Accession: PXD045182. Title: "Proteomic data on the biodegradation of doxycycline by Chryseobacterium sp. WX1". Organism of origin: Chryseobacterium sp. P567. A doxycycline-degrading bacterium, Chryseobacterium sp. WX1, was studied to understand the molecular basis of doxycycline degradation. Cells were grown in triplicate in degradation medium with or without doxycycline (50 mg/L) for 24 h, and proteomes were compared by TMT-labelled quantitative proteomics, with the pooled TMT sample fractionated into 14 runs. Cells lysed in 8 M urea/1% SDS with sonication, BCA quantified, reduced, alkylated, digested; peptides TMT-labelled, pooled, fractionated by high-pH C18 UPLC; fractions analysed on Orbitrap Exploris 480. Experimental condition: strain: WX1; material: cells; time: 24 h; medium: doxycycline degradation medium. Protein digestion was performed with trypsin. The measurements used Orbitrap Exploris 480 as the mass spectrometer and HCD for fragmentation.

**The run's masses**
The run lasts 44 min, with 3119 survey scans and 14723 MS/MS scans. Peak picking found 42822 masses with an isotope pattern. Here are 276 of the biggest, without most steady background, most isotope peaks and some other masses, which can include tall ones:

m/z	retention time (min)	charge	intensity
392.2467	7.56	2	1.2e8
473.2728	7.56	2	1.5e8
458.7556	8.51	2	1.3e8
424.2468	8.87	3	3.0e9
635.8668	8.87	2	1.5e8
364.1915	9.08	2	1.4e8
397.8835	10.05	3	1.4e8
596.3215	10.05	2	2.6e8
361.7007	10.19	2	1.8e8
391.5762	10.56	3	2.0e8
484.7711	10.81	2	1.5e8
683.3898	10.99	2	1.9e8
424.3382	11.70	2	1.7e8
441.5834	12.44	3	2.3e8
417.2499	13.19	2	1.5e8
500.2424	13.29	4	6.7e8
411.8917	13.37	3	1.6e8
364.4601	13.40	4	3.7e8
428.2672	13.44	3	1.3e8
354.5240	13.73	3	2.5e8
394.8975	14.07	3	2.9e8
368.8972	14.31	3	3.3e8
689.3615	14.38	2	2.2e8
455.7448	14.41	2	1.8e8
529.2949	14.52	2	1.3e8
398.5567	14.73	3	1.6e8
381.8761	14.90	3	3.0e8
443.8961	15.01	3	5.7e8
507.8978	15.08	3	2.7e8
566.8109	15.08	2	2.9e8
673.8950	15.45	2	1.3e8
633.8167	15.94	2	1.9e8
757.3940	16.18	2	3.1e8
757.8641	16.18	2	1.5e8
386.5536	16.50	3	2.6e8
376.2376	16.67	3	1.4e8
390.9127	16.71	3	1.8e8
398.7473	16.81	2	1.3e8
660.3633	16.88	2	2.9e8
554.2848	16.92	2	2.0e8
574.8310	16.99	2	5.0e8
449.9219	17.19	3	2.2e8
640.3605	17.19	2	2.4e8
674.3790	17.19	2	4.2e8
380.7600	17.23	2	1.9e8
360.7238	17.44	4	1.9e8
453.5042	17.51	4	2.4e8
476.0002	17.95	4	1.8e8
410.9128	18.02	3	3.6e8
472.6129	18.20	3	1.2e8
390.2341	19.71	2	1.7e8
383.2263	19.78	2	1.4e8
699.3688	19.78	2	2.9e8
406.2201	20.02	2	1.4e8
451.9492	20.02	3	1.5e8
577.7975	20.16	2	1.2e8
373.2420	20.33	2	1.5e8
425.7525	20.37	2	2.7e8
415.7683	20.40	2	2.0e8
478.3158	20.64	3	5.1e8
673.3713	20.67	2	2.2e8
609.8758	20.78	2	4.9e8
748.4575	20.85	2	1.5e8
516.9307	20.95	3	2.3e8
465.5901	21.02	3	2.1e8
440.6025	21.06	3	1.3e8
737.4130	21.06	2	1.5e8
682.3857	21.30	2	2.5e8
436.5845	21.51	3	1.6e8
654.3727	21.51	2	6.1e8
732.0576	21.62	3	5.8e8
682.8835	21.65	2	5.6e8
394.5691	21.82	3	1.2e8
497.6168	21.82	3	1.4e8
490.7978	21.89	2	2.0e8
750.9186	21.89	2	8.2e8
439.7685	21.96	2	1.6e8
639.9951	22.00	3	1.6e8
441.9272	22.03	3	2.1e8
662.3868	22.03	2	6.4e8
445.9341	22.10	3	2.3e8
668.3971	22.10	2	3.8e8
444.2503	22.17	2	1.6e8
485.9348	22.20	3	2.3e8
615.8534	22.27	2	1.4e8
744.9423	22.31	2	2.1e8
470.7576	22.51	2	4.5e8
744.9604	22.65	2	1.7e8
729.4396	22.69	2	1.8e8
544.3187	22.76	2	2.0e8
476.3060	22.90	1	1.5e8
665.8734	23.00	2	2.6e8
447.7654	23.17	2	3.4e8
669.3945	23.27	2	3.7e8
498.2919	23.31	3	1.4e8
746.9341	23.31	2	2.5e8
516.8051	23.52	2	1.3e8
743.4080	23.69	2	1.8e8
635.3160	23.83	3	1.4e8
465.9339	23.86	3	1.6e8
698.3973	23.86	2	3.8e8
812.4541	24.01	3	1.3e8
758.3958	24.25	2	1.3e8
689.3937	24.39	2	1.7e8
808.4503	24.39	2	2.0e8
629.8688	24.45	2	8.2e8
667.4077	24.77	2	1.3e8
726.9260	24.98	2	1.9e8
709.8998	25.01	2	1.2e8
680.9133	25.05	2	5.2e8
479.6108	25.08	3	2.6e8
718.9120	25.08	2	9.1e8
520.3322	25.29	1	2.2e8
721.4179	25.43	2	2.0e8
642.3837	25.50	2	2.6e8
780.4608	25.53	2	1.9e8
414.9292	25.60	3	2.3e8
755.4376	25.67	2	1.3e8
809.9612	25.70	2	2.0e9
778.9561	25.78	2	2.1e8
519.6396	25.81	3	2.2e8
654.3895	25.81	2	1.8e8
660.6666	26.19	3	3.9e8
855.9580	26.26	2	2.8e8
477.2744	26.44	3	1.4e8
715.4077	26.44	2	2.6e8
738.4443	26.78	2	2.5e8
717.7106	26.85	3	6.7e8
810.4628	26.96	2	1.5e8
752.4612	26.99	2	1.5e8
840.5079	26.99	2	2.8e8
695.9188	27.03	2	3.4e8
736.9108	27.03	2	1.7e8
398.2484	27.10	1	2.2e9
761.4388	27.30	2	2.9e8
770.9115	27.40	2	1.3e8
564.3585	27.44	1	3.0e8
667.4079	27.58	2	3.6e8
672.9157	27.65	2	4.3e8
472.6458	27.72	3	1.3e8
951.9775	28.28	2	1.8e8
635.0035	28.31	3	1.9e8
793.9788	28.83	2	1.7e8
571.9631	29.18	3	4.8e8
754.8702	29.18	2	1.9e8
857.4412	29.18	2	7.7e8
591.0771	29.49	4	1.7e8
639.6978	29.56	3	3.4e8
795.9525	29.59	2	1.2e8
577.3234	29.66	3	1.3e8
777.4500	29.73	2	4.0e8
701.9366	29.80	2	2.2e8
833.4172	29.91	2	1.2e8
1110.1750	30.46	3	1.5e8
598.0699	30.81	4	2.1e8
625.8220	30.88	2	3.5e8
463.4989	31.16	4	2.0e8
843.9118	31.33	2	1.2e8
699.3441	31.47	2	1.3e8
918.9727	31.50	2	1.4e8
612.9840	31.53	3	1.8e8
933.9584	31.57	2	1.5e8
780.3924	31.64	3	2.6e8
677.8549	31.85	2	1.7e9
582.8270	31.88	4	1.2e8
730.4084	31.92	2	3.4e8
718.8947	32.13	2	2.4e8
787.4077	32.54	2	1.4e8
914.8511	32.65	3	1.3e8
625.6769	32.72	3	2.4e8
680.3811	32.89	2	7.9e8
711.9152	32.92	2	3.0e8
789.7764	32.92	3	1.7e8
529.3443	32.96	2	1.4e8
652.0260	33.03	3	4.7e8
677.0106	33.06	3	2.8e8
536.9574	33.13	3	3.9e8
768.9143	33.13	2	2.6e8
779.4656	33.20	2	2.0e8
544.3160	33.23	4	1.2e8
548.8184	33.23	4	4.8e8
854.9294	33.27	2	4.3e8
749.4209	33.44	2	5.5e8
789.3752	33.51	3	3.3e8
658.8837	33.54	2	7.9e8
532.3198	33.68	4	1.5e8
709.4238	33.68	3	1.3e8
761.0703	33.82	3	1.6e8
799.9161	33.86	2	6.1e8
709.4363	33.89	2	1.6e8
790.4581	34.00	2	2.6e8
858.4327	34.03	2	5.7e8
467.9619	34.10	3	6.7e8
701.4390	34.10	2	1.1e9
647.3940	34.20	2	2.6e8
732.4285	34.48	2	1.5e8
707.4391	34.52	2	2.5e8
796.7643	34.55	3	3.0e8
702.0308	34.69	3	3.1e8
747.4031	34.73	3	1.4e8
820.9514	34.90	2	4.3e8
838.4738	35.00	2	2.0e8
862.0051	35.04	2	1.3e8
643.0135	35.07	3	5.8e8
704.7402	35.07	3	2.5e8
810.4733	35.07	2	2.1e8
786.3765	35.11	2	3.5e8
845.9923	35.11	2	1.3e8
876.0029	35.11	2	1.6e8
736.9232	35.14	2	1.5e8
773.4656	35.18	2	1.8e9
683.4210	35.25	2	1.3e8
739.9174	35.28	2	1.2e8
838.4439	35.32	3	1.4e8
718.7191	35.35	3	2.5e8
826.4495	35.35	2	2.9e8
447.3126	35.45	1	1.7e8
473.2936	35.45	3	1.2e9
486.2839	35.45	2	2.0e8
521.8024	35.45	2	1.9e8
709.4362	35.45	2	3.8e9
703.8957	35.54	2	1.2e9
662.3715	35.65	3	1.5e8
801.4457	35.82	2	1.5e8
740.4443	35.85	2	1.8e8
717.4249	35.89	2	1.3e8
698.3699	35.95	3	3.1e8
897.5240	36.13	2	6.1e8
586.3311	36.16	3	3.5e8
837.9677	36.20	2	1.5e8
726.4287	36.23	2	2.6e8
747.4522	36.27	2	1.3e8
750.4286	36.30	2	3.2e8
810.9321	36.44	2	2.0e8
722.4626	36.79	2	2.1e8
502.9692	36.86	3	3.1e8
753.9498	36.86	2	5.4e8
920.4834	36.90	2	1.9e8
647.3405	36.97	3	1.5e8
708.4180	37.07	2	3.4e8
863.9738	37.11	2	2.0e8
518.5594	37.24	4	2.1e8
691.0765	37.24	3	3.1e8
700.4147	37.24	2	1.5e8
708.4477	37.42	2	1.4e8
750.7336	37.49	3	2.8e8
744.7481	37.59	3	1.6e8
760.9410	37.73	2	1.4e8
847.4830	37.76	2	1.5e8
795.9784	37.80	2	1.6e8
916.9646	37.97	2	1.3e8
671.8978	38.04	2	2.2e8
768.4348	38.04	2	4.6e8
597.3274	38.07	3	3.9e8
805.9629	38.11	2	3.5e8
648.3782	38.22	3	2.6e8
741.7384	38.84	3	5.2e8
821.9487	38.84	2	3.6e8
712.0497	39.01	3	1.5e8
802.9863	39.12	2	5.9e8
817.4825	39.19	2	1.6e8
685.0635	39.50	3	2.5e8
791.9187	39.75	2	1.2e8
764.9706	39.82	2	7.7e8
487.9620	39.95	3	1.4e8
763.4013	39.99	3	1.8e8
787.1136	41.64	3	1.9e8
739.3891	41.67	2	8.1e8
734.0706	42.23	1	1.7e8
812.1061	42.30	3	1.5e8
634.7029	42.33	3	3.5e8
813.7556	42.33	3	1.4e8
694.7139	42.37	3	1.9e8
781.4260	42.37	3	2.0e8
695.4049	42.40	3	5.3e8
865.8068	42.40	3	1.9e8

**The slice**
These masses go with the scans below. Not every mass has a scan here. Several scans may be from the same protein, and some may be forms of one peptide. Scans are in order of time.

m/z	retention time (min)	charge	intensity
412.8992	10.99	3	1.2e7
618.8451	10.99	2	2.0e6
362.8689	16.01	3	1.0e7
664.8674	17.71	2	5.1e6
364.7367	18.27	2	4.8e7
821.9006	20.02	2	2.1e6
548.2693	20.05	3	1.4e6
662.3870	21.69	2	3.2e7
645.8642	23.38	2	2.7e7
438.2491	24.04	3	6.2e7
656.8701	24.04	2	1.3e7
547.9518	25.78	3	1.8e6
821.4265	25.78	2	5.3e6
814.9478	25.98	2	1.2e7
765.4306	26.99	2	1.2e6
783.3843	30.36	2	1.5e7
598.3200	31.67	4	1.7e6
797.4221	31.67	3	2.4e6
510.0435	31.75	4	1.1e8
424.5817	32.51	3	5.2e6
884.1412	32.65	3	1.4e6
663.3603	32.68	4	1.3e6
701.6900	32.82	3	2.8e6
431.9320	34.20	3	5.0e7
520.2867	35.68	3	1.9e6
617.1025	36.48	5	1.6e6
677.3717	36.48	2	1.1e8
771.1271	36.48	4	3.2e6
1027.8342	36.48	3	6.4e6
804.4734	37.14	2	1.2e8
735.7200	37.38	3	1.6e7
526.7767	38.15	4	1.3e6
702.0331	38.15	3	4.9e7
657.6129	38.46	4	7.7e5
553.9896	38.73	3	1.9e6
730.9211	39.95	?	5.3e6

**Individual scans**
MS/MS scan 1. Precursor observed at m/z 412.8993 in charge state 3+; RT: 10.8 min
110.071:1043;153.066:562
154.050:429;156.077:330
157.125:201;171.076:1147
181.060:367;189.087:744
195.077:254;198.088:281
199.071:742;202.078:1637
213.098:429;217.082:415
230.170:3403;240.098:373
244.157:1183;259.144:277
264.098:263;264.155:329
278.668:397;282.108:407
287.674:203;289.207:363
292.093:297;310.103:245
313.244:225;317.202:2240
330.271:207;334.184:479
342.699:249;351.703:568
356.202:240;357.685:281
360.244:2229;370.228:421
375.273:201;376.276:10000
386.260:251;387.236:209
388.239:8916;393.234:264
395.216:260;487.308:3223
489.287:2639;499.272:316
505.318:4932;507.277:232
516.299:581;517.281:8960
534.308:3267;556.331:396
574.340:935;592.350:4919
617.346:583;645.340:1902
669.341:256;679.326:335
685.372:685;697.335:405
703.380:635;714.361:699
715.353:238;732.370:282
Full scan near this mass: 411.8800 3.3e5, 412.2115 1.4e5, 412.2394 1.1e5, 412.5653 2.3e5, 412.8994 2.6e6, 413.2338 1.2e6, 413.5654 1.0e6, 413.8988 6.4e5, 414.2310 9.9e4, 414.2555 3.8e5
Best hit: (tmt)-SAEQSEK(tmt)
Match confidence: high, 99%
Not ruled out: none in contention
Peak assignments:
ion	m/z
y_1	376.276
y_2	505.318
y_3	592.350
b_1	317.202
b_2	388.239
b_3	517.281
b_4	645.340
b_5	732.370
y_2-H2O	487.308
y_2-H2O++	244.157
y_3-H2O	574.340
y_3-H2O++	287.674
y_4-NH3	703.380
y_4-H2O++	351.703
b_2-H2O	370.228
b_3-H2O	499.272
b_5-H2O	714.361
b_5-NH3	715.353
a_1	289.207
a_2	360.244
a_3	489.287
a_4	617.346
internal-SE-CO	189.087
internal-SE-H2O	199.071
internal-SE	217.082
intact tag	230.170

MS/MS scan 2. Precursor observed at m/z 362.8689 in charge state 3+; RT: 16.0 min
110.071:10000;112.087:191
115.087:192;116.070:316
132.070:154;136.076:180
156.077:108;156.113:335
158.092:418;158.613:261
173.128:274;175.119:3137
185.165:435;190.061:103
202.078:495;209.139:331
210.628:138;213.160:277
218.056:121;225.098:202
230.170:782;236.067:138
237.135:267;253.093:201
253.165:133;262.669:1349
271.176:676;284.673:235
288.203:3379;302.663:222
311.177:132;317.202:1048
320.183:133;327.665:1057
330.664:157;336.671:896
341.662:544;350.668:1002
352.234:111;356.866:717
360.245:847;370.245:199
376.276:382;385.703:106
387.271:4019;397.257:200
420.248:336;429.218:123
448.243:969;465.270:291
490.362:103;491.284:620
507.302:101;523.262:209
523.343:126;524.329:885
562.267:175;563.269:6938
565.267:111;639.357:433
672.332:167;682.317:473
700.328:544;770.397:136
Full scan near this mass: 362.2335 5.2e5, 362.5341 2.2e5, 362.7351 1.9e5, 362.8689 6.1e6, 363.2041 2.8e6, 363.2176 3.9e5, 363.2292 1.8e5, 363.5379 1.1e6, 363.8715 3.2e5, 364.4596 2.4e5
Best hit: (tmt)-SMN(deam)HVLR
Match confidence: high, 99%
Not ruled out: none in contention
Peak assignments:
ion	m/z
y_1	175.119
y_2	288.203
y_3	387.271
y_4	524.329
y_4++	262.669
y_5	639.357
y_5++	320.183
y_6	770.397
y_6++	385.703
b_1	317.202
b_2	448.243
b_3	563.269
b_4	700.328
b_4++	350.668
y_1-NH3	158.092
y_2-NH3	271.176
y_3-NH3	370.245
y_4-NH3	507.302
b_4-H2O	682.317
b_4-H2O++	341.662
a_2	420.248
a_4	672.332
prec-H2O+++	356.866
internal-VL-CO	185.165
internal-HV-CO	209.139
internal-VL	213.160
internal-N(deam)H-CO	225.098
internal-HV	237.135
internal-N(deam)H	253.093
imm(H)	110.071
imm(R-NH3)	112.087
intact tag	230.170

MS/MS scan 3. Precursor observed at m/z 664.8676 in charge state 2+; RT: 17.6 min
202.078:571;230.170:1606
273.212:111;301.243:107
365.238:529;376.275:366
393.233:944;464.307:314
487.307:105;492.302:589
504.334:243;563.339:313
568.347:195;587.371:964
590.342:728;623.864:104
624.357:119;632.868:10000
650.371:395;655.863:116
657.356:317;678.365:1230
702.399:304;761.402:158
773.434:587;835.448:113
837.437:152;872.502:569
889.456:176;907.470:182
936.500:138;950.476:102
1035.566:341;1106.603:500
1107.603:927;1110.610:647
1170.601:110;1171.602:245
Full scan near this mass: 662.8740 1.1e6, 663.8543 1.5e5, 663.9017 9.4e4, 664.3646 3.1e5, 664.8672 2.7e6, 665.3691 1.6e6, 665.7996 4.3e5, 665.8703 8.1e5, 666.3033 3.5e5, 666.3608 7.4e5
Best hit: (tmt)-YVADM(ox)QK(tmt)
Match confidence: high, 99%
Not ruled out: none in contention
Peak assignments:
ion	m/z
y_1	376.275
y_2	504.334
y_5	837.437
y_6	936.500
b_1	393.233
b_2	492.302
b_3	563.339
b_4	678.365
y_2-NH3	487.307
y_3-CH4SO	587.371
y_4-CH4SO	702.399
y_5-CH4SO	773.434
y_6-CH4SO	872.502
b_5-CH4SO	761.402
b_6-CH4SO	889.456
a_1	365.238
a_2	464.307
a_4	650.371
prec-CH4SO++	632.868
prec-H2O++	655.863
intact tag	230.170

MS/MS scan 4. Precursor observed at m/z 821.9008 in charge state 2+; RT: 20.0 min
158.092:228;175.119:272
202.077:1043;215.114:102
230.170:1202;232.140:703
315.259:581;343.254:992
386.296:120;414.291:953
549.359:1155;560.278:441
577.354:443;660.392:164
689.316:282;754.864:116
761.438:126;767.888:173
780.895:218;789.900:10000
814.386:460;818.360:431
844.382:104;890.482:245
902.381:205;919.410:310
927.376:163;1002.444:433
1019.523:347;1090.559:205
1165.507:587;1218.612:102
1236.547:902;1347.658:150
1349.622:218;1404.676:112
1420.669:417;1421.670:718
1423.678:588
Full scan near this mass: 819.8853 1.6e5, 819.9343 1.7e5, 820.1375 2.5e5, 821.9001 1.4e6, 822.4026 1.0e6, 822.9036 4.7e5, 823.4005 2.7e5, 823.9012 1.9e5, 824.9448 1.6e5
Best hit: (tmt)-LAYM(ox)TEEAQEGR
Match confidence: high, 99%
Not ruled out: none in contention
Peak assignments:
ion	m/z
y_1	175.119
y_2	232.140
y_5	560.278
y_6	689.316
y_7	818.360
y_8	919.410
b_1	343.254
b_2	414.291
b_3	577.354
y_1-NH3	158.092
y_2-NH3	215.114
y_8-NH3	902.381
y_9-CH4SO	1002.444
y_10-CH4SO	1165.507
y_11-CH4SO	1236.547
b_4-CH4SO	660.392
b_5-CH4SO	761.438
b_6-CH4SO	890.482
b_7-CH4SO	1019.523
b_8-CH4SO	1090.559
b_9-CH4SO	1218.612
b_10-CH4SO	1347.658
b_11-CH4SO	1404.676
a_1	315.259
a_2	386.296
a_3	549.359
prec-CH4SO++	789.900
intact tag	230.170

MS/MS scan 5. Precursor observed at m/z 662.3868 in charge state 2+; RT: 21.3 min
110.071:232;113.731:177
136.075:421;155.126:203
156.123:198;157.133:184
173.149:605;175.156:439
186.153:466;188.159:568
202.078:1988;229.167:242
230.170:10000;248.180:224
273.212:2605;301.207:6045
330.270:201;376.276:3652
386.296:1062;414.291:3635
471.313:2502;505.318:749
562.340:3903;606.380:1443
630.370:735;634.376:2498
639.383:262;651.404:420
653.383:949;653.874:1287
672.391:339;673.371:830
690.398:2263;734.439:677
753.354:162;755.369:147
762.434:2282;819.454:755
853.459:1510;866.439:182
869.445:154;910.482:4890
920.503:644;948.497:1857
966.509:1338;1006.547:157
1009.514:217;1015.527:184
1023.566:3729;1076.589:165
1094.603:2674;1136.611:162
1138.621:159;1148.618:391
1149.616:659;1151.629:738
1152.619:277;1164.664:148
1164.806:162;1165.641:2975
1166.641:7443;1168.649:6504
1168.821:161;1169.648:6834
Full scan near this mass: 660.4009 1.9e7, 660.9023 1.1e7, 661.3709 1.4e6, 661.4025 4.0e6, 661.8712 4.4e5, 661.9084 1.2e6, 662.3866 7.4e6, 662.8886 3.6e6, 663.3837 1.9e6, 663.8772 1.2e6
Best hit: (tmt)-ALGYQGEK(tmt)
Match confidence: high, 99%
Not ruled out: none in contention
Peak assignments:
ion	m/z
y_1	376.276
y_2	505.318
y_3	562.340
y_4	690.398
y_5	853.459
y_6	910.482
y_7	1023.566
b_1	301.207
b_2	414.291
b_3	471.313
b_4	634.376
b_5	762.434
b_6	819.454
b_7	948.497
y_4-H2O	672.391
y_4-NH3	673.371
y_7-NH3	1006.547
a_1	273.212
a_2	386.296
a_4	606.380
a_5	734.439
a_7	920.503
prec-H2O++	653.383
prec-NH3++	653.874
imm(Y)	136.075
intact tag	230.170

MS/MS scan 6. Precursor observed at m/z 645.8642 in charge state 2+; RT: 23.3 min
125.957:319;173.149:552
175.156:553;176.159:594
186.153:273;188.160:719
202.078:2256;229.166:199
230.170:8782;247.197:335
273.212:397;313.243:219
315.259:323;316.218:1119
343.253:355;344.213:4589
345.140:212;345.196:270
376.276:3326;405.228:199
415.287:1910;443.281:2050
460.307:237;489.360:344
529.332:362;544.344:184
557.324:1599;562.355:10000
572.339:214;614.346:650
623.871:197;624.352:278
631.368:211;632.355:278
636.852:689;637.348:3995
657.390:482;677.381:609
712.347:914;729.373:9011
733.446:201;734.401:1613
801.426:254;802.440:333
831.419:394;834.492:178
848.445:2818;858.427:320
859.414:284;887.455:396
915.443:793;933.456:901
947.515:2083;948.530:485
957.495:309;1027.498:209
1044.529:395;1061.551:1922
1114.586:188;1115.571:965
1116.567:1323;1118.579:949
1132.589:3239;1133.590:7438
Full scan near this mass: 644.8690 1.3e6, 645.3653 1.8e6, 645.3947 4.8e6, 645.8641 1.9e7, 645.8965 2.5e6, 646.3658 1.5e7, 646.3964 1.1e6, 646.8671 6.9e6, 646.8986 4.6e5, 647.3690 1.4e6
Best hit: (tmt)-NVNGDWK(tmt)
Match confidence: high, 99%
Not ruled out: none in contention
Peak assignments:
ion	m/z
y_1	376.276
y_2	562.355
y_3	677.381
y_4	734.401
y_5	848.445
y_6	947.515
b_1	344.213
b_2	443.281
b_3	557.324
b_4	614.346
b_5	729.373
y_2-H2O	544.344
y_5-NH3	831.419
b_5-NH3	712.347
a_1	316.218
a_2	415.287
a_3	529.332
prec-NH3++	637.348
intact tag	230.170

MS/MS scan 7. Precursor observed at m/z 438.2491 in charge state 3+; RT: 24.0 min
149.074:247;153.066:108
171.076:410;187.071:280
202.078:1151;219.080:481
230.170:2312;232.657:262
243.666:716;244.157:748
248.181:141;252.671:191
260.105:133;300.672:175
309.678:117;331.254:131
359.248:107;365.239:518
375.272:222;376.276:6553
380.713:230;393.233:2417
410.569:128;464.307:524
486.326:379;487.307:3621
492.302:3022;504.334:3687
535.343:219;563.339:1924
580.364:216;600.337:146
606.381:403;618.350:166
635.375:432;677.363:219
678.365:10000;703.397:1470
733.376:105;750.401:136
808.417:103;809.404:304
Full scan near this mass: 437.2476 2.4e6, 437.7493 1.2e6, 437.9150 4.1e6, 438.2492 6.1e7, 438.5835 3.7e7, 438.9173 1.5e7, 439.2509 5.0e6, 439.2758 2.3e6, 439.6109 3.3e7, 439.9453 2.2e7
Against scan 3, the neutral mass is about 16.00 Da lighter. Recurring here: that scan's b_1, b_2, b_3, b_4, y_1 and y_2.
Best hit: (tmt)-YVADMQK(tmt)
Match confidence: high, 99%
Not ruled out: none in contention
Peak assignments:
ion	m/z
y_1	376.276
y_2	504.334
y_2++	252.671
y_3	635.375
y_4	750.401
b_1	393.233
b_2	492.302
b_3	563.339
b_4	678.365
b_5	809.404
y_1-NH3	359.248
y_2-H2O	486.326
y_2-NH3	487.307
y_2-NH3++	244.157
y_3-NH3	618.350
y_3-NH3++	309.678
y_4-NH3	733.376
a_1	365.239
a_2	464.307
a_3	535.343
internal-AD	187.071
internal-MQ	260.105
intact tag	230.170

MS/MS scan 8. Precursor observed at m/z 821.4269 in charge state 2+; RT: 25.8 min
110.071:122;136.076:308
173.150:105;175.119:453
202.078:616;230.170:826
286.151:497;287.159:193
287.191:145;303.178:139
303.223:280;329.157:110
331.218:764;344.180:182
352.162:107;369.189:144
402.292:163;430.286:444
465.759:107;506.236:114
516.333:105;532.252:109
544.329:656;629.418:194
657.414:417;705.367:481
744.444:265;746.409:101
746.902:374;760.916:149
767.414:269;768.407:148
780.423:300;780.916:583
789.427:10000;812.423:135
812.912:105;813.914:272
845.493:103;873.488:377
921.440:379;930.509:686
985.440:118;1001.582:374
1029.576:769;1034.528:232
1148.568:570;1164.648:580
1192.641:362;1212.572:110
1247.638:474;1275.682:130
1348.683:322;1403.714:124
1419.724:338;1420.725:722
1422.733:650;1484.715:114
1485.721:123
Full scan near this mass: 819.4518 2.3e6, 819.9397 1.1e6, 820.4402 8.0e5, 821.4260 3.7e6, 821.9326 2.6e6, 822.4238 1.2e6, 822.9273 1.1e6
Best hit: (tmt)-TVNLSEGVYM(ox)QR
Match confidence: high, 99%
Not ruled out: none in contention
Peak assignments:
ion	m/z
y_1	175.119
y_2	303.178
y_8	985.440
y_10	1212.572
b_1	331.218
b_2	430.286
b_3	544.329
b_4	657.414
b_5	744.444
b_6	873.488
b_7	930.509
b_8	1029.576
b_9	1192.641
y_2-NH3	286.151
y_6-CH4SO	705.367
y_8-CH4SO	921.440
y_9-CH4SO	1034.528
y_10-CH4SO	1148.568
y_11-CH4SO	1247.638
b_10-CH4SO	1275.682
a_1	303.223
a_2	402.292
a_3	516.333
a_4	629.418
a_6	845.493
a_8	1001.582
a_9	1164.648
prec-CH4SO++	789.427
prec-H2O++	812.423
prec-NH3++	812.912
imm(Y)	136.076
intact tag	230.170

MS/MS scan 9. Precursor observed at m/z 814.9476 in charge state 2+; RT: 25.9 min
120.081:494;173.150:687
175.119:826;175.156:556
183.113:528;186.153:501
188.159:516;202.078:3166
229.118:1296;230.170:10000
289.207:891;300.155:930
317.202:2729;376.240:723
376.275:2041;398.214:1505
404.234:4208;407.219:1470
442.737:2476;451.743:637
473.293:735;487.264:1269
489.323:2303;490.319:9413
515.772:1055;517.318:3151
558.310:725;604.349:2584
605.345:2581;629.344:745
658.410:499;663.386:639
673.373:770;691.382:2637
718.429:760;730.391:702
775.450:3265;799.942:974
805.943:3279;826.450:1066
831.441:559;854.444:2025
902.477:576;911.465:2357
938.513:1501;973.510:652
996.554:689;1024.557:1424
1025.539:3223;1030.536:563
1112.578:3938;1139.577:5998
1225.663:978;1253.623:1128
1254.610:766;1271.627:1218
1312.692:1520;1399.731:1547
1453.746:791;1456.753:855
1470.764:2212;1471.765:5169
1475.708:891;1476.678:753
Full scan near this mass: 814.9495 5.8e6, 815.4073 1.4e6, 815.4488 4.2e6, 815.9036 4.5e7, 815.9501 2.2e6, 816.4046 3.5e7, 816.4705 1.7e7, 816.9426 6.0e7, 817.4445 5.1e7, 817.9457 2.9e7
Best hit: (tmt)-SSISSYGIDNK(tmt)
Match confidence: high, 99%
Not ruled out: none in contention
Peak assignments:
ion	m/z
y_1	376.275
y_2	490.319
y_3	605.345
y_4	718.429
y_5	775.450
y_6	938.513
y_7	1025.539
y_8	1112.578
y_9	1225.663
y_10	1312.692
b_1	317.202
b_2	404.234
b_3	517.318
b_4	604.349
b_5	691.382
b_6	854.444
b_7	911.465
b_8	1024.557
b_9	1139.577
b_10	1253.623
y_2-NH3	473.293
b_5-H2O	673.373
a_1	289.207
a_2	376.240
a_3	489.323
a_5	663.386
a_6	826.450
a_8	996.554
prec-H2O++	805.943
internal-ID	229.118
intact tag	230.170

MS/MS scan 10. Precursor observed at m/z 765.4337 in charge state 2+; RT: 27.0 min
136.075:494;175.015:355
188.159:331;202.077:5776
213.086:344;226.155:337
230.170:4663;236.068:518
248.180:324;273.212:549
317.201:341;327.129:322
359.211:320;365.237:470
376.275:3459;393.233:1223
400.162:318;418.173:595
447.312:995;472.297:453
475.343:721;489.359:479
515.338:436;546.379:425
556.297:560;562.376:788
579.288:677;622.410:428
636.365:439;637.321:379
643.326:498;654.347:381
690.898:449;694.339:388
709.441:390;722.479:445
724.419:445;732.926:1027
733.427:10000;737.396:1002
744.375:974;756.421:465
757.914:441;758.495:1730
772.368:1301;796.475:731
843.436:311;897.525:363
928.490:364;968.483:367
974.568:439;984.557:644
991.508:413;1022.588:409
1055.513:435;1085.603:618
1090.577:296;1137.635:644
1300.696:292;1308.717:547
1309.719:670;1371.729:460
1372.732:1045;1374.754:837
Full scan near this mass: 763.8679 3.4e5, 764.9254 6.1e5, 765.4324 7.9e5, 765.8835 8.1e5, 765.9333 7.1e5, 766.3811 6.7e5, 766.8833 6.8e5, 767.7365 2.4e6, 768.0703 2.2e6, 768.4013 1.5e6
Best hit: (tmt)-YYSEPVSVK(tmt)
Match confidence: high, 99%
Not ruled out: none in contention
Peak assignments:
ion	m/z
y_1	376.275
y_2	475.343
y_3	562.376
y_5	758.495
y_7	974.568
y_8	1137.635
b_1	393.233
b_2	556.297
b_3	643.326
b_4	772.368
b_6	968.483
b_7	1055.513
a_1	365.237
a_4	744.375
prec-H2O++	756.421
imm(Y)	136.075
intact tag	230.170

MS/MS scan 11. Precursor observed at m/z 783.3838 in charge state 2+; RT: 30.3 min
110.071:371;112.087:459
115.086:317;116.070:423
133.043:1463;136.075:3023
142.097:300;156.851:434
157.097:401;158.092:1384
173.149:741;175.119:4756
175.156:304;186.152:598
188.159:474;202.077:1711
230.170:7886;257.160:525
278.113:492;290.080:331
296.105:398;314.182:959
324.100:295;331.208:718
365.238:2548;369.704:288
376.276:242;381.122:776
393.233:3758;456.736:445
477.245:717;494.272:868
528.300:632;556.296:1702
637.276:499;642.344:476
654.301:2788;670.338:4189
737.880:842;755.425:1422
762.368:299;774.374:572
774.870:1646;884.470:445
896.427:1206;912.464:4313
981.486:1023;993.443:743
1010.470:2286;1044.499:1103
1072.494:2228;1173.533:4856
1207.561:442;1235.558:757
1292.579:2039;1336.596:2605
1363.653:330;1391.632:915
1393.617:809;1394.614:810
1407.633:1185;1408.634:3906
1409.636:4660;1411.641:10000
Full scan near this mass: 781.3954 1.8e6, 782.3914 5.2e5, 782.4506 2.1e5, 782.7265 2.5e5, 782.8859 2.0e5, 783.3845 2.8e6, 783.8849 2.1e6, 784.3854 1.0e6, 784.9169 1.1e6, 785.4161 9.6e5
Best hit: (tmt)-YYNIEC(cam)YGVR
Match confidence: high, 99%
Not ruled out: none in contention
Peak assignments:
ion	m/z
y_1	175.119
y_3	331.208
y_4	494.272
y_5	654.301
y_7	896.427
y_8	1010.470
y_9	1173.533
b_1	393.233
b_2	556.296
b_3	670.338
b_5	912.464
b_6	1072.494
b_7	1235.558
b_8	1292.579
y_1-NH3	158.092
y_2-NH3	257.160
y_3-NH3	314.182
y_4-NH3	477.245
y_5-NH3	637.276
y_8-NH3	993.443
a_1	365.238
a_2	528.300
a_3	642.344
a_5	884.470
a_6	1044.499
a_7	1207.561
prec-H2O++	774.374
prec-NH3++	774.870
internal-GV	157.097
internal-YN	278.113
internal-EC(cam)	290.080
internal-C(cam)Y-CO	296.105
internal-C(cam)Y	324.100
internal-C(cam)YG	381.122
imm(R-NH3)	112.087
imm(C(cam))	133.043
imm(Y)	136.075
intact tag	230.170

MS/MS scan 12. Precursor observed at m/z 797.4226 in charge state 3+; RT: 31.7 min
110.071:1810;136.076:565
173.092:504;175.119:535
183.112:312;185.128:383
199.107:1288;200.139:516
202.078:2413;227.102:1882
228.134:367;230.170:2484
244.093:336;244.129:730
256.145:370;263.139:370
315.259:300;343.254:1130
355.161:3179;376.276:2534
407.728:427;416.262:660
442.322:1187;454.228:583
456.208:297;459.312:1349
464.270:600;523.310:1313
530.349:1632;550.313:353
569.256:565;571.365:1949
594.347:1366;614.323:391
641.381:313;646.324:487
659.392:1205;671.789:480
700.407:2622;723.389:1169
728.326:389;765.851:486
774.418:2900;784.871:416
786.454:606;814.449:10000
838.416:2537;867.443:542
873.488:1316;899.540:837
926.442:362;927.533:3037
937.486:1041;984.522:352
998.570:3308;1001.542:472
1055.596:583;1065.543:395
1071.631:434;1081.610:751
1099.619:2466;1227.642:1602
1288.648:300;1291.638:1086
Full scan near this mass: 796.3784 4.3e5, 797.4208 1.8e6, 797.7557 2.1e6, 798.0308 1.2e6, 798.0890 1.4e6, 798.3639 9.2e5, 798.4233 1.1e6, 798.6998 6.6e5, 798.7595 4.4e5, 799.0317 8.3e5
Best hit: (tmt)-IVEENIATPEQVDEAM(ox)K(tmt)
Match confidence: high, 99%
Not ruled out: none in contention
Peak assignments:
ion	m/z
y_1	376.276
y_2	523.310
y_3	594.347
y_4	723.389
y_5	838.416
y_6	937.486
y_7	1065.543
y_9	1291.638
y_9++	646.324
b_1	343.254
b_2	442.322
b_3	571.365
b_4	700.407
b_5	814.449
b_6	927.533
b_7	998.570
b_8	1099.619
y_2-CH4SO	459.312
y_3-CH4SO	530.349
y_4-CH4SO	659.392
y_5-CH4SO	774.418
y_6-CH4SO	873.488
y_7-CH4SO	1001.542
y_9-CH4SO	1227.642
y_9-CH4SO++	614.323
b_8-H2O	1081.610
a_1	315.259
a_5	786.454
a_6	899.540
internal-AT	173.092
internal-IA	185.128
internal-TP	199.107
internal-NI-CO	200.139
internal-PE	227.102
internal-NI	228.134
internal-EN	244.093
internal-PEQ	355.161
internal-PEQV	454.228
internal-TPEQ	456.208
internal-PEQVD	569.256
intact tag	230.170

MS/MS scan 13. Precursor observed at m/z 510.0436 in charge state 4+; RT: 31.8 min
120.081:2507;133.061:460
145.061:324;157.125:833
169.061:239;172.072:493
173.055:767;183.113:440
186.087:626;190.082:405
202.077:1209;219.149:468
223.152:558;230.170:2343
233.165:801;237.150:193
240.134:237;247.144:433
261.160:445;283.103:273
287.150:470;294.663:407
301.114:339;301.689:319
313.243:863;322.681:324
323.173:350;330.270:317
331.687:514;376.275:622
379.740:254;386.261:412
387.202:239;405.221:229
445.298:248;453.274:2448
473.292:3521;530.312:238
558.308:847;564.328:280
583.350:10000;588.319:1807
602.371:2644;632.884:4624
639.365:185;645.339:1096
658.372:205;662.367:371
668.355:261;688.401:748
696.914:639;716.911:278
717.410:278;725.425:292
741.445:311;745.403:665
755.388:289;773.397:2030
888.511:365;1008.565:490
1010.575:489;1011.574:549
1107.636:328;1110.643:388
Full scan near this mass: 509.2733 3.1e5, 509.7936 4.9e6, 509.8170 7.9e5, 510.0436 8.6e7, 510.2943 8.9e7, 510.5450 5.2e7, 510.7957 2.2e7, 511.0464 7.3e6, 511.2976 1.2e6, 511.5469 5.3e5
Best hit: DK(tmt)DGQVFLFRPEK(tmt)
Match confidence: high, 99%
Not ruled out: none in contention
Peak assignments:
ion	m/z
y_1	376.275
y_3	602.371
y_3++	301.689
y_4++	379.740
y_5++	453.274
y_7++	583.350
y_8++	632.884
y_9++	696.914
y_10++	725.425
b_2	473.292
b_2++	237.150
b_3	588.319
b_3++	294.663
b_4	645.339
b_4++	323.173
b_5	773.397
b_5++	387.202
y_4-NH3	741.445
y_5-NH3	888.511
y_9-NH3++	688.401
y_10-NH3++	716.911
b_5-H2O	755.388
a_2	445.298
a_5	745.403
internal-DG-CO	145.061
internal-DG	173.055
internal-GQ	186.087
internal-VF-CO	219.149
internal-FL-CO	233.165
internal-VF	247.144
internal-FL	261.160
internal-DGQ	301.114
internal-K(tmt)DG	530.312
internal-FLFR	564.328
internal-K(tmt)DGQ	658.372
imm(F)	120.081
intact tag	230.170
y_10-NH3++ M+1	717.410

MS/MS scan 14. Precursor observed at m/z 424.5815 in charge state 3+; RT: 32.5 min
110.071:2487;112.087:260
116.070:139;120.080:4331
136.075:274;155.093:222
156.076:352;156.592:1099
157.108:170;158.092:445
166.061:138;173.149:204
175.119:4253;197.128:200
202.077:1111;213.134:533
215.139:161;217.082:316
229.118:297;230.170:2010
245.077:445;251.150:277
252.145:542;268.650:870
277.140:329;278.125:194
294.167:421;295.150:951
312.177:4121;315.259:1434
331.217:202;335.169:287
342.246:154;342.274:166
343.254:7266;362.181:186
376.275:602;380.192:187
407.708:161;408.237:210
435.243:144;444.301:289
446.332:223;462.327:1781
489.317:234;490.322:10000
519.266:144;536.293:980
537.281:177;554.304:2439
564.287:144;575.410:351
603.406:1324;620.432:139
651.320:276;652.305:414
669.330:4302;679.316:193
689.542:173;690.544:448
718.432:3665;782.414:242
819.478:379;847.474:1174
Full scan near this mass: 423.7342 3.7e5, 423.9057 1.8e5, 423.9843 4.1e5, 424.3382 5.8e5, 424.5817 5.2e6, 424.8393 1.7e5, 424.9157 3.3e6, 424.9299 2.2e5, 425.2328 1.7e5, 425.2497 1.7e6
Best hit: (tmt)-LFIDEIHR
Match confidence: high, 99%
Not ruled out: none in contention
Peak assignments:
ion	m/z
y_1	175.119
y_2	312.177
y_2++	156.592
y_3++	213.134
y_4	554.304
y_5	669.330
y_5++	335.169
y_6	782.414
b_1	343.254
b_2	490.322
b_3	603.406
b_4	718.432
b_5	847.474
y_1-H2O	157.108
y_1-NH3	158.092
y_2-H2O	294.167
y_2-NH3	295.150
y_3-NH3	408.237
y_4-H2O	536.293
y_4-NH3	537.281
y_4-H2O++	268.650
y_5-H2O	651.320
y_5-NH3	652.305
a_1	315.259
a_2	462.327
a_3	575.410
a_5	819.478
internal-DE-CO	217.082
internal-ID	229.118
internal-DE	245.077
internal-IH	251.150
internal-EIH-H2O	362.181
internal-EIH	380.192
imm(H)	110.071
imm(R-NH3)	112.087
imm(F)	120.080
intact tag	230.170

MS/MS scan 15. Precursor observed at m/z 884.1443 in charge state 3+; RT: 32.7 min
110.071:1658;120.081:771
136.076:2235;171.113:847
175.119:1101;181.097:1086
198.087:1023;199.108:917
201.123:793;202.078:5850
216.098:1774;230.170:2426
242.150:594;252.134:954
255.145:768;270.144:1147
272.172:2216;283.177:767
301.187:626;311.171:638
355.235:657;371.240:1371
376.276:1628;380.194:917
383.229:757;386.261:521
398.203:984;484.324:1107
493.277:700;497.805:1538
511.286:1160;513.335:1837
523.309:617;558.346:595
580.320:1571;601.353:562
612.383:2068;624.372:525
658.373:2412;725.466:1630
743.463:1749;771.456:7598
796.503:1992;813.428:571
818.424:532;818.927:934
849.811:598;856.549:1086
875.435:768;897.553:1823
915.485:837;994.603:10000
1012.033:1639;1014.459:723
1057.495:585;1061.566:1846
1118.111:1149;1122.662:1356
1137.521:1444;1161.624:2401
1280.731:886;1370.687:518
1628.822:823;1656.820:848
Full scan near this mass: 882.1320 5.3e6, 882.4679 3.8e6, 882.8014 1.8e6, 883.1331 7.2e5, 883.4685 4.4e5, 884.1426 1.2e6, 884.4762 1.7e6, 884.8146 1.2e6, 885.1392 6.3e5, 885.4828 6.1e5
Best hit: AGSLSLVTRPTGDDGTGAPTAIQIVPR
Match confidence: high, 99%
Not ruled out: none in contention
Peak assignments:
ion	m/z
y_1	175.119
y_2	272.172
y_3	371.240
y_4	484.324
y_5	612.383
y_6	725.466
y_7	796.503
y_8	897.553
y_9	994.603
y_9++	497.805
y_11	1122.662
y_13	1280.731
y_20++	1012.033
y_21++	1061.566
y_22++	1118.111
y_23++	1161.624
b_3	216.098
b_14	1370.687
b_18	1656.820
y_2-NH3	255.145
b_3-H2O	198.087
b_4-H2O	311.171
b_5-H2O	398.203
b_6-H2O	511.286
a_18	1628.822
internal-PT-CO	171.113
internal-PT-H2O	181.097
internal-PT	199.108
internal-SL	201.123
internal-IQ	242.150
internal-APT-H2O	252.134
internal-APT	270.144
internal-IQI	355.235
internal-PTAI	383.229
internal-PTAIQI	624.372

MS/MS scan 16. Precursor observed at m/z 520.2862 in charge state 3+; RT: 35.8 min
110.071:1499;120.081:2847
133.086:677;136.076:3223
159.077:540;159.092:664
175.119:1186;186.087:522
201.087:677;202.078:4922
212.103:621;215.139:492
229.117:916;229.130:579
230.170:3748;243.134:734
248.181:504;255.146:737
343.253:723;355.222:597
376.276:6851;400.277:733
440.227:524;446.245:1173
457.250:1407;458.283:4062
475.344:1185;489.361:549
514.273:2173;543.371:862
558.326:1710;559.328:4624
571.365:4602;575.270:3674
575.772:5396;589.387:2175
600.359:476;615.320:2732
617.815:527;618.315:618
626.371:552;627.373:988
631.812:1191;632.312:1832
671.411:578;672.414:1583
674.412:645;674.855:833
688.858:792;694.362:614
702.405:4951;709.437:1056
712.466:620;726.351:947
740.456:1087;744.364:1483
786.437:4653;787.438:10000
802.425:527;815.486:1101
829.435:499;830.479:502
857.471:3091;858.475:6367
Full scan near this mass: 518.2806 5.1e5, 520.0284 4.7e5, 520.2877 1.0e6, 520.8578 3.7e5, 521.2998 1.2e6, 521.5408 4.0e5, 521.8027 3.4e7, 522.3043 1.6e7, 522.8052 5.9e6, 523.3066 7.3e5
Best hit: (tmt)-IDIMLETGPNAR
Match confidence: high, 99%
Not ruled out: none in contention
Peak assignments:
ion	m/z
y_1	175.119
y_4	457.250
y_4++	229.130
y_5	514.273
y_6	615.320
y_7	744.364
b_1	343.253
b_2	458.283
b_3	571.365
b_4	702.405
b_5	815.486
y_4-NH3	440.227
y_7-H2O	726.351
a_3	543.371
a_4	674.412
intact tag	230.170

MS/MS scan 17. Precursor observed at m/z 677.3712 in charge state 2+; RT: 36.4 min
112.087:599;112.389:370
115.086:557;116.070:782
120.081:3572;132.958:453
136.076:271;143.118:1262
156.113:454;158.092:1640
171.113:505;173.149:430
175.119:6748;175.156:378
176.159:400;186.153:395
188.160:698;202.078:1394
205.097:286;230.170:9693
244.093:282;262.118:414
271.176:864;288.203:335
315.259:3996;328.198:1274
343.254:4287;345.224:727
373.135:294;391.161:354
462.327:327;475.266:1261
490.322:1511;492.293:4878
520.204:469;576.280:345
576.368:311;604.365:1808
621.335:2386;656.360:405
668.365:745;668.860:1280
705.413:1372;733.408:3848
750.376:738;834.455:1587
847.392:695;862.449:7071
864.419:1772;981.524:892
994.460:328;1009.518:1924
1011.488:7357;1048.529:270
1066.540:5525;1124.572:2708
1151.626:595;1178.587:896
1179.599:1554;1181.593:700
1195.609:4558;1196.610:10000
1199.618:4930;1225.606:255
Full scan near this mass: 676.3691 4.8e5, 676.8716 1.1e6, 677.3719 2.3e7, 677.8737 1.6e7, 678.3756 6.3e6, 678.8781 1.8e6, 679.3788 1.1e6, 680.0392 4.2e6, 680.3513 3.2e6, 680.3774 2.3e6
Best hit: (tmt)-IFNEEFGIR
Match confidence: high, 99%
Not ruled out: none in contention
Peak assignments:
ion	m/z
y_1	175.119
y_2	288.203
y_3	345.224
y_4	492.293
y_5	621.335
y_6	750.376
y_7	864.419
y_8	1011.488
b_1	343.254
b_2	490.322
b_3	604.365
b_4	733.408
b_5	862.449
b_6	1009.518
b_7	1066.540
y_1-NH3	158.092
y_2-NH3	271.176
y_3-NH3	328.198
y_4-NH3	475.266
y_7-NH3	847.392
y_8-NH3	994.460
b_7-H2O	1048.529
a_1	315.259
a_2	462.327
a_3	576.368
a_4	705.413
a_5	834.455
a_6	981.524
prec-H2O++	668.365
prec-NH3++	668.860
internal-GI-CO	143.118
internal-GI	171.113
internal-FG	205.097
internal-NE	244.093
internal-FN	262.118
internal-NEE	373.135
internal-FNE	391.161
internal-FNEE	520.204
imm(R-NH3)	112.087
imm(F)	120.081
intact tag	230.170

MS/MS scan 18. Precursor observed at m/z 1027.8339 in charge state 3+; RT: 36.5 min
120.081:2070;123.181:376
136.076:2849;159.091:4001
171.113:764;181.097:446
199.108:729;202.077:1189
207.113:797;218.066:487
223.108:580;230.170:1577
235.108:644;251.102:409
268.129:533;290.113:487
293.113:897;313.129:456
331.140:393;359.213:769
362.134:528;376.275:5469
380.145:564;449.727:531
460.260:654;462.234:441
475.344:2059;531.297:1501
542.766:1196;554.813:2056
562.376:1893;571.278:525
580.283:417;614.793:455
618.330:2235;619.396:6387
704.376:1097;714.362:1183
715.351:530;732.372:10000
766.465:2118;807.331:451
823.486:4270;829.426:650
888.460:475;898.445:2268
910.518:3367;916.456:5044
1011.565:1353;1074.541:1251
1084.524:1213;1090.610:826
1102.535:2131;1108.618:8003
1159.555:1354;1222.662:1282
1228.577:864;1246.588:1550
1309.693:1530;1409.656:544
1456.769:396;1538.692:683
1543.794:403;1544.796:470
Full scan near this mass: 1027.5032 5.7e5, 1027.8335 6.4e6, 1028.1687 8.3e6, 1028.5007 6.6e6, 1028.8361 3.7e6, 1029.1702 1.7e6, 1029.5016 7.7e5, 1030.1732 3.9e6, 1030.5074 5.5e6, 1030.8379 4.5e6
Best hit: (tmt)-ETASNPSWGSYESFSNPTSGFGSVK(tmt)
Match confidence: high, 99%
Not ruled out: none in contention
Peak assignments:
ion	m/z
y_1	376.275
y_2	475.344
y_3	562.376
y_4	619.396
y_5	766.465
y_6	823.486
y_7	910.518
y_8	1011.565
y_9	1108.618
y_9++	554.813
y_10	1222.662
y_11	1309.693
y_12	1456.769
y_13	1543.794
b_1	359.213
b_2	460.260
b_3	531.297
b_4	618.330
b_5	732.372
b_6	829.426
b_7	916.456
b_8	1102.535
b_9	1159.555
b_10	1246.588
b_11	1409.656
b_12	1538.692
y_9-H2O	1090.610
b_5-H2O	714.362
b_5-NH3	715.351
b_7-H2O	898.445
b_8-H2O	1084.524
b_10-H2O	1228.577
a_5	704.376
a_7	888.460
a_8	1074.541
internal-PT-CO	171.113
internal-PT-H2O	181.097
internal-PT	199.108
internal-SF-CO	207.113
internal-SY-CO	223.108
internal-SF	235.108
internal-SY	251.102
internal-YE	293.113
internal-SWG-H2O	313.129
internal-SWG	331.140
internal-SYE-H2O	362.134
internal-SYE	380.145
imm(F)	120.081
imm(Y)	136.076
imm(W)	159.091
intact tag	230.170
y_13 M+1	1544.796

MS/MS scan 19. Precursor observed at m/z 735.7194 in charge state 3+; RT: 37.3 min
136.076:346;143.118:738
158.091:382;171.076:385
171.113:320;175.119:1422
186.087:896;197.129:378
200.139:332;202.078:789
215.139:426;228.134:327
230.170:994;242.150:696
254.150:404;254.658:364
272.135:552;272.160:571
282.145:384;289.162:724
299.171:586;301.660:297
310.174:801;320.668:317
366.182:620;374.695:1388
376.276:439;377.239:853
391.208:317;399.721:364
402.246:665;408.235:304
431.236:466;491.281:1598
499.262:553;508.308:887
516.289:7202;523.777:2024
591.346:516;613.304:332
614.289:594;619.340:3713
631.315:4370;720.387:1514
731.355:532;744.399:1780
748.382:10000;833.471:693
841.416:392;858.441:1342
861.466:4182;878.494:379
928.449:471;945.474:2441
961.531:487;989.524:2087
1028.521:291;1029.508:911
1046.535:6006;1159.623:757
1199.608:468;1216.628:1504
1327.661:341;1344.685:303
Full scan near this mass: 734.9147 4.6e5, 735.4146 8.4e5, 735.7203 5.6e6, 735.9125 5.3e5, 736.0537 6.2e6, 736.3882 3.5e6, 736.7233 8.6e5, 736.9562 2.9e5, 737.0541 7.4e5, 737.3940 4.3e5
Best hit: (tmt)-FNQELQGLTSNLN(deam)NLNR
Match confidence: high, 99%
Not ruled out: none in contention
Peak assignments:
ion	m/z
y_1	175.119
y_2	289.162
y_3	402.246
y_4	516.289
y_5	631.315
y_6	744.399
y_7	858.441
y_8	945.474
y_11	1216.628
y_12	1344.685
b_1	377.239
b_2	491.281
b_3	619.340
b_4	748.382
b_5	861.466
b_6	989.524
b_8	1159.623
y_1-NH3	158.091
y_2-NH3	272.135
y_4-NH3	499.262
y_5-NH3	614.289
y_7-NH3	841.416
y_8-NH3	928.449
y_11-NH3	1199.608
y_12-NH3	1327.661
y_13-H2O++	720.387
b_4-NH3	731.355
a_3	591.346
a_5	833.471
a_6	961.531
internal-GL-CO	143.118
internal-GL	171.113
internal-QG	186.087
internal-LT-H2O	197.129
internal-NL-CO	200.139
internal-LT	215.139
internal-NL	228.134
internal-LQ	242.150
internal-GLT-H2O	254.150
internal-GLT	272.160
internal-LQG	299.171
intact tag	230.170

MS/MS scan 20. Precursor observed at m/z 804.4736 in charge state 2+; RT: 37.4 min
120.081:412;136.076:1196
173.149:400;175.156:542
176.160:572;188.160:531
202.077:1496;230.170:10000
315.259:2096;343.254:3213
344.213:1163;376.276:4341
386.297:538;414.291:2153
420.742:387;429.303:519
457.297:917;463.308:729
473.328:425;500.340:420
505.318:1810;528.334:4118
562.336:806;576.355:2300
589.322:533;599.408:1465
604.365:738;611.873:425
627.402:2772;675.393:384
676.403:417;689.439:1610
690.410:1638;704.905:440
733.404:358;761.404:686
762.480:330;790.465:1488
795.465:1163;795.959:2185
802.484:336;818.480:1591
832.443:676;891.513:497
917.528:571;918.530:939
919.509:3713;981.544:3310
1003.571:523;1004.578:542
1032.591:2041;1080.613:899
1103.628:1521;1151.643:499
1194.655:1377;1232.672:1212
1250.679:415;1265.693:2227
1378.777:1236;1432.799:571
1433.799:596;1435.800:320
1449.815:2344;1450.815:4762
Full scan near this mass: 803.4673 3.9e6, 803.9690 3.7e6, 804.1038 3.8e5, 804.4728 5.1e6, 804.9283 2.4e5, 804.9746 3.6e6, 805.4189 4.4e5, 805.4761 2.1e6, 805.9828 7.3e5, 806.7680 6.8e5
Best hit: (tmt)-LANVYELAEK(tmt)
Match confidence: high, 99%
Not ruled out: none in contention
Peak assignments:
ion	m/z
y_1	376.276
y_2	505.318
y_3	576.355
y_4	689.439
y_5	818.480
y_6	981.544
y_7	1080.613
y_8	1194.655
y_9	1265.693
b_1	343.254
b_2	414.291
b_3	528.334
b_4	627.402
b_5	790.465
b_6	919.509
b_7	1032.591
b_8	1103.628
b_9	1232.672
y_8-NH3++	589.322
a_1	315.259
a_2	386.297
a_3	500.340
a_4	599.408
a_6	891.513
prec-H2O++	795.465
prec-NH3++	795.959
imm(Y)	136.076
intact tag	230.170

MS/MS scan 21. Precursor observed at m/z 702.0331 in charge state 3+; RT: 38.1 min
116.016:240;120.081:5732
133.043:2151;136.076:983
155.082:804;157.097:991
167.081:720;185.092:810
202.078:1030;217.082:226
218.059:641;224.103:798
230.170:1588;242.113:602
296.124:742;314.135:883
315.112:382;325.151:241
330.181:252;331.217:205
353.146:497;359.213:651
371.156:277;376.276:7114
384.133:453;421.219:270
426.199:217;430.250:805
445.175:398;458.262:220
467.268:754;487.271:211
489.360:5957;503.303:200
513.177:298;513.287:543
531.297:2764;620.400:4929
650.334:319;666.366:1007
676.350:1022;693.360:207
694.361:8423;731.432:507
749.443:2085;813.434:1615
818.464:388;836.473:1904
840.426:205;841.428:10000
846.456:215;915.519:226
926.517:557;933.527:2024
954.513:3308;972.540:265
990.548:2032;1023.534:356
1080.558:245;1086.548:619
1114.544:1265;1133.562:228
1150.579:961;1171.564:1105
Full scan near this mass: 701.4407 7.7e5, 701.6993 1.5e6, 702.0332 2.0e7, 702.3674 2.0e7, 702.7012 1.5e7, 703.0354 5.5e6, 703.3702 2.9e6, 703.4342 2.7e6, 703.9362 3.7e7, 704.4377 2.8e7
Best hit: (tmt)-EATYFIC(cam)GPSEMIK(tmt)
Match confidence: high, 99%
Not ruled out: none in contention
Peak assignments:
ion	m/z
y_1	376.276
y_2	489.360
y_3	620.400
y_4	749.443
y_5	836.473
y_6	933.527
y_6++	467.268
y_7	990.548
y_8	1150.579
b_1	359.213
b_2	430.250
b_3	531.297
b_4	694.361
b_5	841.428
b_6	954.513
b_7	1114.544
b_8	1171.564
y_4-H2O	731.432
y_5-H2O	818.464
y_6-H2O	915.519
y_6-H2O++	458.262
y_7-H2O	972.540
y_8-NH3	1133.562
b_3-H2O	513.287
b_4-H2O	676.350
a_1	331.217
a_3	503.303
a_4	666.366
a_5	813.434
a_6	926.517
a_7	1086.548
internal-GP	155.082
internal-PS-CO	157.097
internal-PS-H2O	167.081
internal-PS	185.092
internal-SE	217.082
internal-C(cam)G	218.059
internal-GPS-H2O	224.103
internal-GPS	242.113
internal-PSE-H2O	296.124
internal-PSE	314.135
internal-C(cam)GP	315.112
internal-GPSE	371.156
internal-PSEM	445.175
imm(F)	120.081
imm(C(cam))	133.043
imm(Y)	136.076
intact tag	230.170

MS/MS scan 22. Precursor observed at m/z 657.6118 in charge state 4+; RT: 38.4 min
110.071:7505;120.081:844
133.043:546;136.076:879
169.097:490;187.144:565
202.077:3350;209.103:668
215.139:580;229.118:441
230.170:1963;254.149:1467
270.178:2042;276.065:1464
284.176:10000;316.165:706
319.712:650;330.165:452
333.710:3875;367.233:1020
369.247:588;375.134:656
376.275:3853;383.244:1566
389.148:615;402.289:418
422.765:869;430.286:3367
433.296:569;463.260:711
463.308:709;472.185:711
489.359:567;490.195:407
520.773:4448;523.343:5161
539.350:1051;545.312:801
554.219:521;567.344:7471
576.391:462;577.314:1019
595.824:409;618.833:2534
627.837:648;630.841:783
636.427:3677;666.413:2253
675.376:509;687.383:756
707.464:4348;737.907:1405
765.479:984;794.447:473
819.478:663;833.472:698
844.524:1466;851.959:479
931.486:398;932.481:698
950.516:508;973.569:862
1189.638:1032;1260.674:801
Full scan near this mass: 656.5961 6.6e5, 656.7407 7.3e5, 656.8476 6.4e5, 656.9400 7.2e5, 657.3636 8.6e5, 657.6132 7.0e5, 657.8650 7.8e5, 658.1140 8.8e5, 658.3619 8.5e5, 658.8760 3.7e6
Best hit: (tmt)-SLHVVC(cam)DLTLASEEHAIFK(tmt)
Match confidence: high, 99%
Not ruled out: none in contention
Peak assignments:
ion	m/z
y_1	376.275
y_2	523.343
y_3	636.427
y_4	707.464
y_5	844.524
y_5++	422.765
y_6	973.569
y_8	1189.638
y_9	1260.674
y_9++	630.841
y_10++	687.383
y_11++	737.907
y_12++	794.447
y_13++	851.959
b_2	430.286
b_3	567.344
b_3++	284.176
b_4	666.413
b_4++	333.710
b_5	765.479
b_5++	383.244
b_6++	463.260
b_7++	520.773
b_8++	577.314
b_9++	627.837
b_9-H2O++	618.833
b_10-H2O++	675.376
a_2	402.289
a_3	539.350
internal-LT-CO	187.144
internal-HA	209.103
internal-LT	215.139
internal-DL	229.118
internal-C(cam)D	276.065
internal-DLT	330.165
internal-VC(cam)D	375.134
internal-C(cam)DL	389.148
internal-C(cam)DLT	490.195
imm(H)	110.071
imm(F)	120.081
imm(C(cam))	133.043
intact tag	230.170

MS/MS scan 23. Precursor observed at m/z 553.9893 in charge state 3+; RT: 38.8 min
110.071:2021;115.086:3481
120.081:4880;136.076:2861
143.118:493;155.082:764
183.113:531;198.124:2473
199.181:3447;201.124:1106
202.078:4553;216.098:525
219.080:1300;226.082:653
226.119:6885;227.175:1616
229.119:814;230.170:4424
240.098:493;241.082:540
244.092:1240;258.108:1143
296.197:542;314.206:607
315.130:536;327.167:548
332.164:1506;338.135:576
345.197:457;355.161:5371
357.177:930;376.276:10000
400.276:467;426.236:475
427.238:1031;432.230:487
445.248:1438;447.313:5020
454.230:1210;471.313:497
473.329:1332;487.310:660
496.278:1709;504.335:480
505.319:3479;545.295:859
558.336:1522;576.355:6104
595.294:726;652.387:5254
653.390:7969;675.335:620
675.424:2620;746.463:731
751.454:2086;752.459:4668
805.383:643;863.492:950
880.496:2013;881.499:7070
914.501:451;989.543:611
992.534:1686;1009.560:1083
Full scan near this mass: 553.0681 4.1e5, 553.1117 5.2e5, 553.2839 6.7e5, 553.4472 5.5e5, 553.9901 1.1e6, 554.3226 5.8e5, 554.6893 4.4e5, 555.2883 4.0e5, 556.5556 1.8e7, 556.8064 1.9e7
Best hit: IISMLINEAVEAK(tmt)
Match confidence: high, 99%
Not ruled out: none in contention
Peak assignments:
ion	m/z
y_1	376.276
y_2	447.313
y_3	576.355
y_4	675.424
y_5	746.463
y_7	989.543
b_2	227.175
b_3	314.206
b_4	445.248
b_5	558.336
b_8	914.501
b_3-H2O	296.197
b_4-H2O	427.238
a_2	199.181
internal-NEA	315.130
internal-ISM	332.164
internal-INE	357.177
intact tag	230.170

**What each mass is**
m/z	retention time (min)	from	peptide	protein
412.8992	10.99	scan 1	(tmt)-SAEQSEK(tmt)	gldL
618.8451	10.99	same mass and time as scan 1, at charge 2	(tmt)-SAEQSEK(tmt)	gldL
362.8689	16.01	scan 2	(tmt)-SMN(deam)HVLR	2Fe-2S iron-sulfur cluster binding domain-containing protein (A0A411DSN3)
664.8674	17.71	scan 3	(tmt)-YVADM(ox)QK(tmt)	gldL
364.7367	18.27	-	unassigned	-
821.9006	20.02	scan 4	(tmt)-LAYM(ox)TEEAQEGR	menB
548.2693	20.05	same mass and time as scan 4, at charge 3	(tmt)-LAYM(ox)TEEAQEGR	menB
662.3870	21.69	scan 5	(tmt)-ALGYQGEK(tmt)	Branched-chain-amino-acid aminotransferase (A0A411DT64)
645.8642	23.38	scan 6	(tmt)-NVNGDWK(tmt)	NTF2-like N-terminal transpeptidase (A0A411DRM0)
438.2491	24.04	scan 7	(tmt)-YVADMQK(tmt)	gldL
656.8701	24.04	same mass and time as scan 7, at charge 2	(tmt)-YVADMQK(tmt)	gldL
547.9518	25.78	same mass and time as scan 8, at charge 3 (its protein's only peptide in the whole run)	(tmt)-TVNLSEGVYM(ox)QR	Zinc metallopeptidase (A0AAD0YY81) (rests on one peptide)
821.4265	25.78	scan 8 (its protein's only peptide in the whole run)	(tmt)-TVNLSEGVYM(ox)QR	Zinc metallopeptidase (A0AAD0YY81) (rests on one peptide)
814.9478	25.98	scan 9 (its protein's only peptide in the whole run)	(tmt)-SSISSYGIDNK(tmt)	AAA family ATPase (A0A0N1KSV4) (rests on one peptide)
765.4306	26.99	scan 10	(tmt)-YYSEPVSVK(tmt)	Branched-chain-amino-acid aminotransferase (A0A411DT64)
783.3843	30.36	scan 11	(tmt)-YYNIEC(cam)YGVR	pfkA
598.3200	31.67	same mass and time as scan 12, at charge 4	(tmt)-IVEENIATPEQVDEAM(ox)K(tmt)	3-hydroxybutyryl-CoA dehydrogenase (A0A411DSK1)
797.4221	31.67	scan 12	(tmt)-IVEENIATPEQVDEAM(ox)K(tmt)	3-hydroxybutyryl-CoA dehydrogenase (A0A411DSK1)
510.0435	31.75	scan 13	DK(tmt)DGQVFLFRPEK(tmt)	Branched-chain-amino-acid aminotransferase (A0A411DT64)
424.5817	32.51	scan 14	(tmt)-LFIDEIHR	ruvB
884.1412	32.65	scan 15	AGSLSLVTRPTGDDGTGAPTAIQIVPR	NTF2-like N-terminal transpeptidase (A0A411DRM0)
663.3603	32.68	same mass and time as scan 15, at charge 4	AGSLSLVTRPTGDDGTGAPTAIQIVPR	NTF2-like N-terminal transpeptidase (A0A411DRM0)
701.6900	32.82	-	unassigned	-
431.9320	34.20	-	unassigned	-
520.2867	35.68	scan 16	(tmt)-IDIMLETGPNAR	ruvB
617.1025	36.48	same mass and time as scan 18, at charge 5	(tmt)-ETASNPSWGSYESFSNPTSGFGSVK(tmt)	NTF2-like N-terminal transpeptidase (A0A411DRM0)
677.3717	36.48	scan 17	(tmt)-IFNEEFGIR	pfkA
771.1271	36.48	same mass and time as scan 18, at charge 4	(tmt)-ETASNPSWGSYESFSNPTSGFGSVK(tmt)	NTF2-like N-terminal transpeptidase (A0A411DRM0)
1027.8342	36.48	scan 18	(tmt)-ETASNPSWGSYESFSNPTSGFGSVK(tmt)	NTF2-like N-terminal transpeptidase (A0A411DRM0)
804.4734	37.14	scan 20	(tmt)-LANVYELAEK(tmt)	pfkA
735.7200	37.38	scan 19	(tmt)-FNQELQGLTSNLN(deam)NLNR	gldL
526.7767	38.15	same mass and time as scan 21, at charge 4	(tmt)-EATYFIC(cam)GPSEMIK(tmt)	2Fe-2S iron-sulfur cluster binding domain-containing protein (A0A411DSN3)
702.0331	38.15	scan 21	(tmt)-EATYFIC(cam)GPSEMIK(tmt)	2Fe-2S iron-sulfur cluster binding domain-containing protein (A0A411DSN3)
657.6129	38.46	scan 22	(tmt)-SLHVVC(cam)DLTLASEEHAIFK(tmt)	menB
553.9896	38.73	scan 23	IISMLINEAVEAK(tmt)	3-hydroxybutyryl-CoA dehydrogenase (A0A411DSK1)
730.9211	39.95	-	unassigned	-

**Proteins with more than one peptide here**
- Scans 1, 3, 7 and 19: 3 peptides of Gliding motility protein GldL (gldL, A0A1Z3W8F2, Chryseobacterium indologenes). These scans cover residues 189-219 of its 230 residues.
- Scans 2 and 21: 2 peptides of 2Fe-2S iron-sulfur cluster binding domain-containing protein (EU348_20020, A0A411DSN3, Chryseobacterium indologenes). These scans cover residues 153-159 and 213-226 of its 361 residues.
- Scans 4 and 22: 2 peptides of 1,4-dihydroxy-2-naphthoyl-CoA synthase (menB, A0A411DN19, Chryseobacterium indologenes). These scans cover residues 128-146 and 249-260 of its 278 residues.
- Scans 5, 10 and 13: 3 peptides of Branched-chain-amino-acid aminotransferase (EU348_21215, A0A411DT64, Chryseobacterium indologenes). These scans cover residues 74-86, 164-172 and 304-311 of its 356 residues.
- Scans 6, 15 and 18: 3 peptides of NTF2-like N-terminal transpeptidase (EU348_18255, A0A411DRM0, Chryseobacterium indologenes). These scans cover residues 130-156, 319-343 and 386-392 of its 399 residues.
- Scans 11, 17 and 20: 3 peptides of ATP-dependent 6-phosphofructokinase (pfkA, A0A1Z3W4I4, Chryseobacterium indologenes). These scans cover residues 34-43, 116-124 and 232-241 of its 328 residues.
- Scans 12 and 23: 2 peptides of 3-hydroxybutyryl-CoA dehydrogenase (EU348_20055, A0A411DSK1, Chryseobacterium indologenes). These scans cover residues 201-217 and 304-316 of its 377 residues.
- Scans 14 and 16: 2 peptides of Holliday junction branch migration complex subunit RuvB (ruvB, A0A1N7LCM7, Chryseobacterium gambrini). These scans cover residues 110-117 and 135-146 of its 340 residues.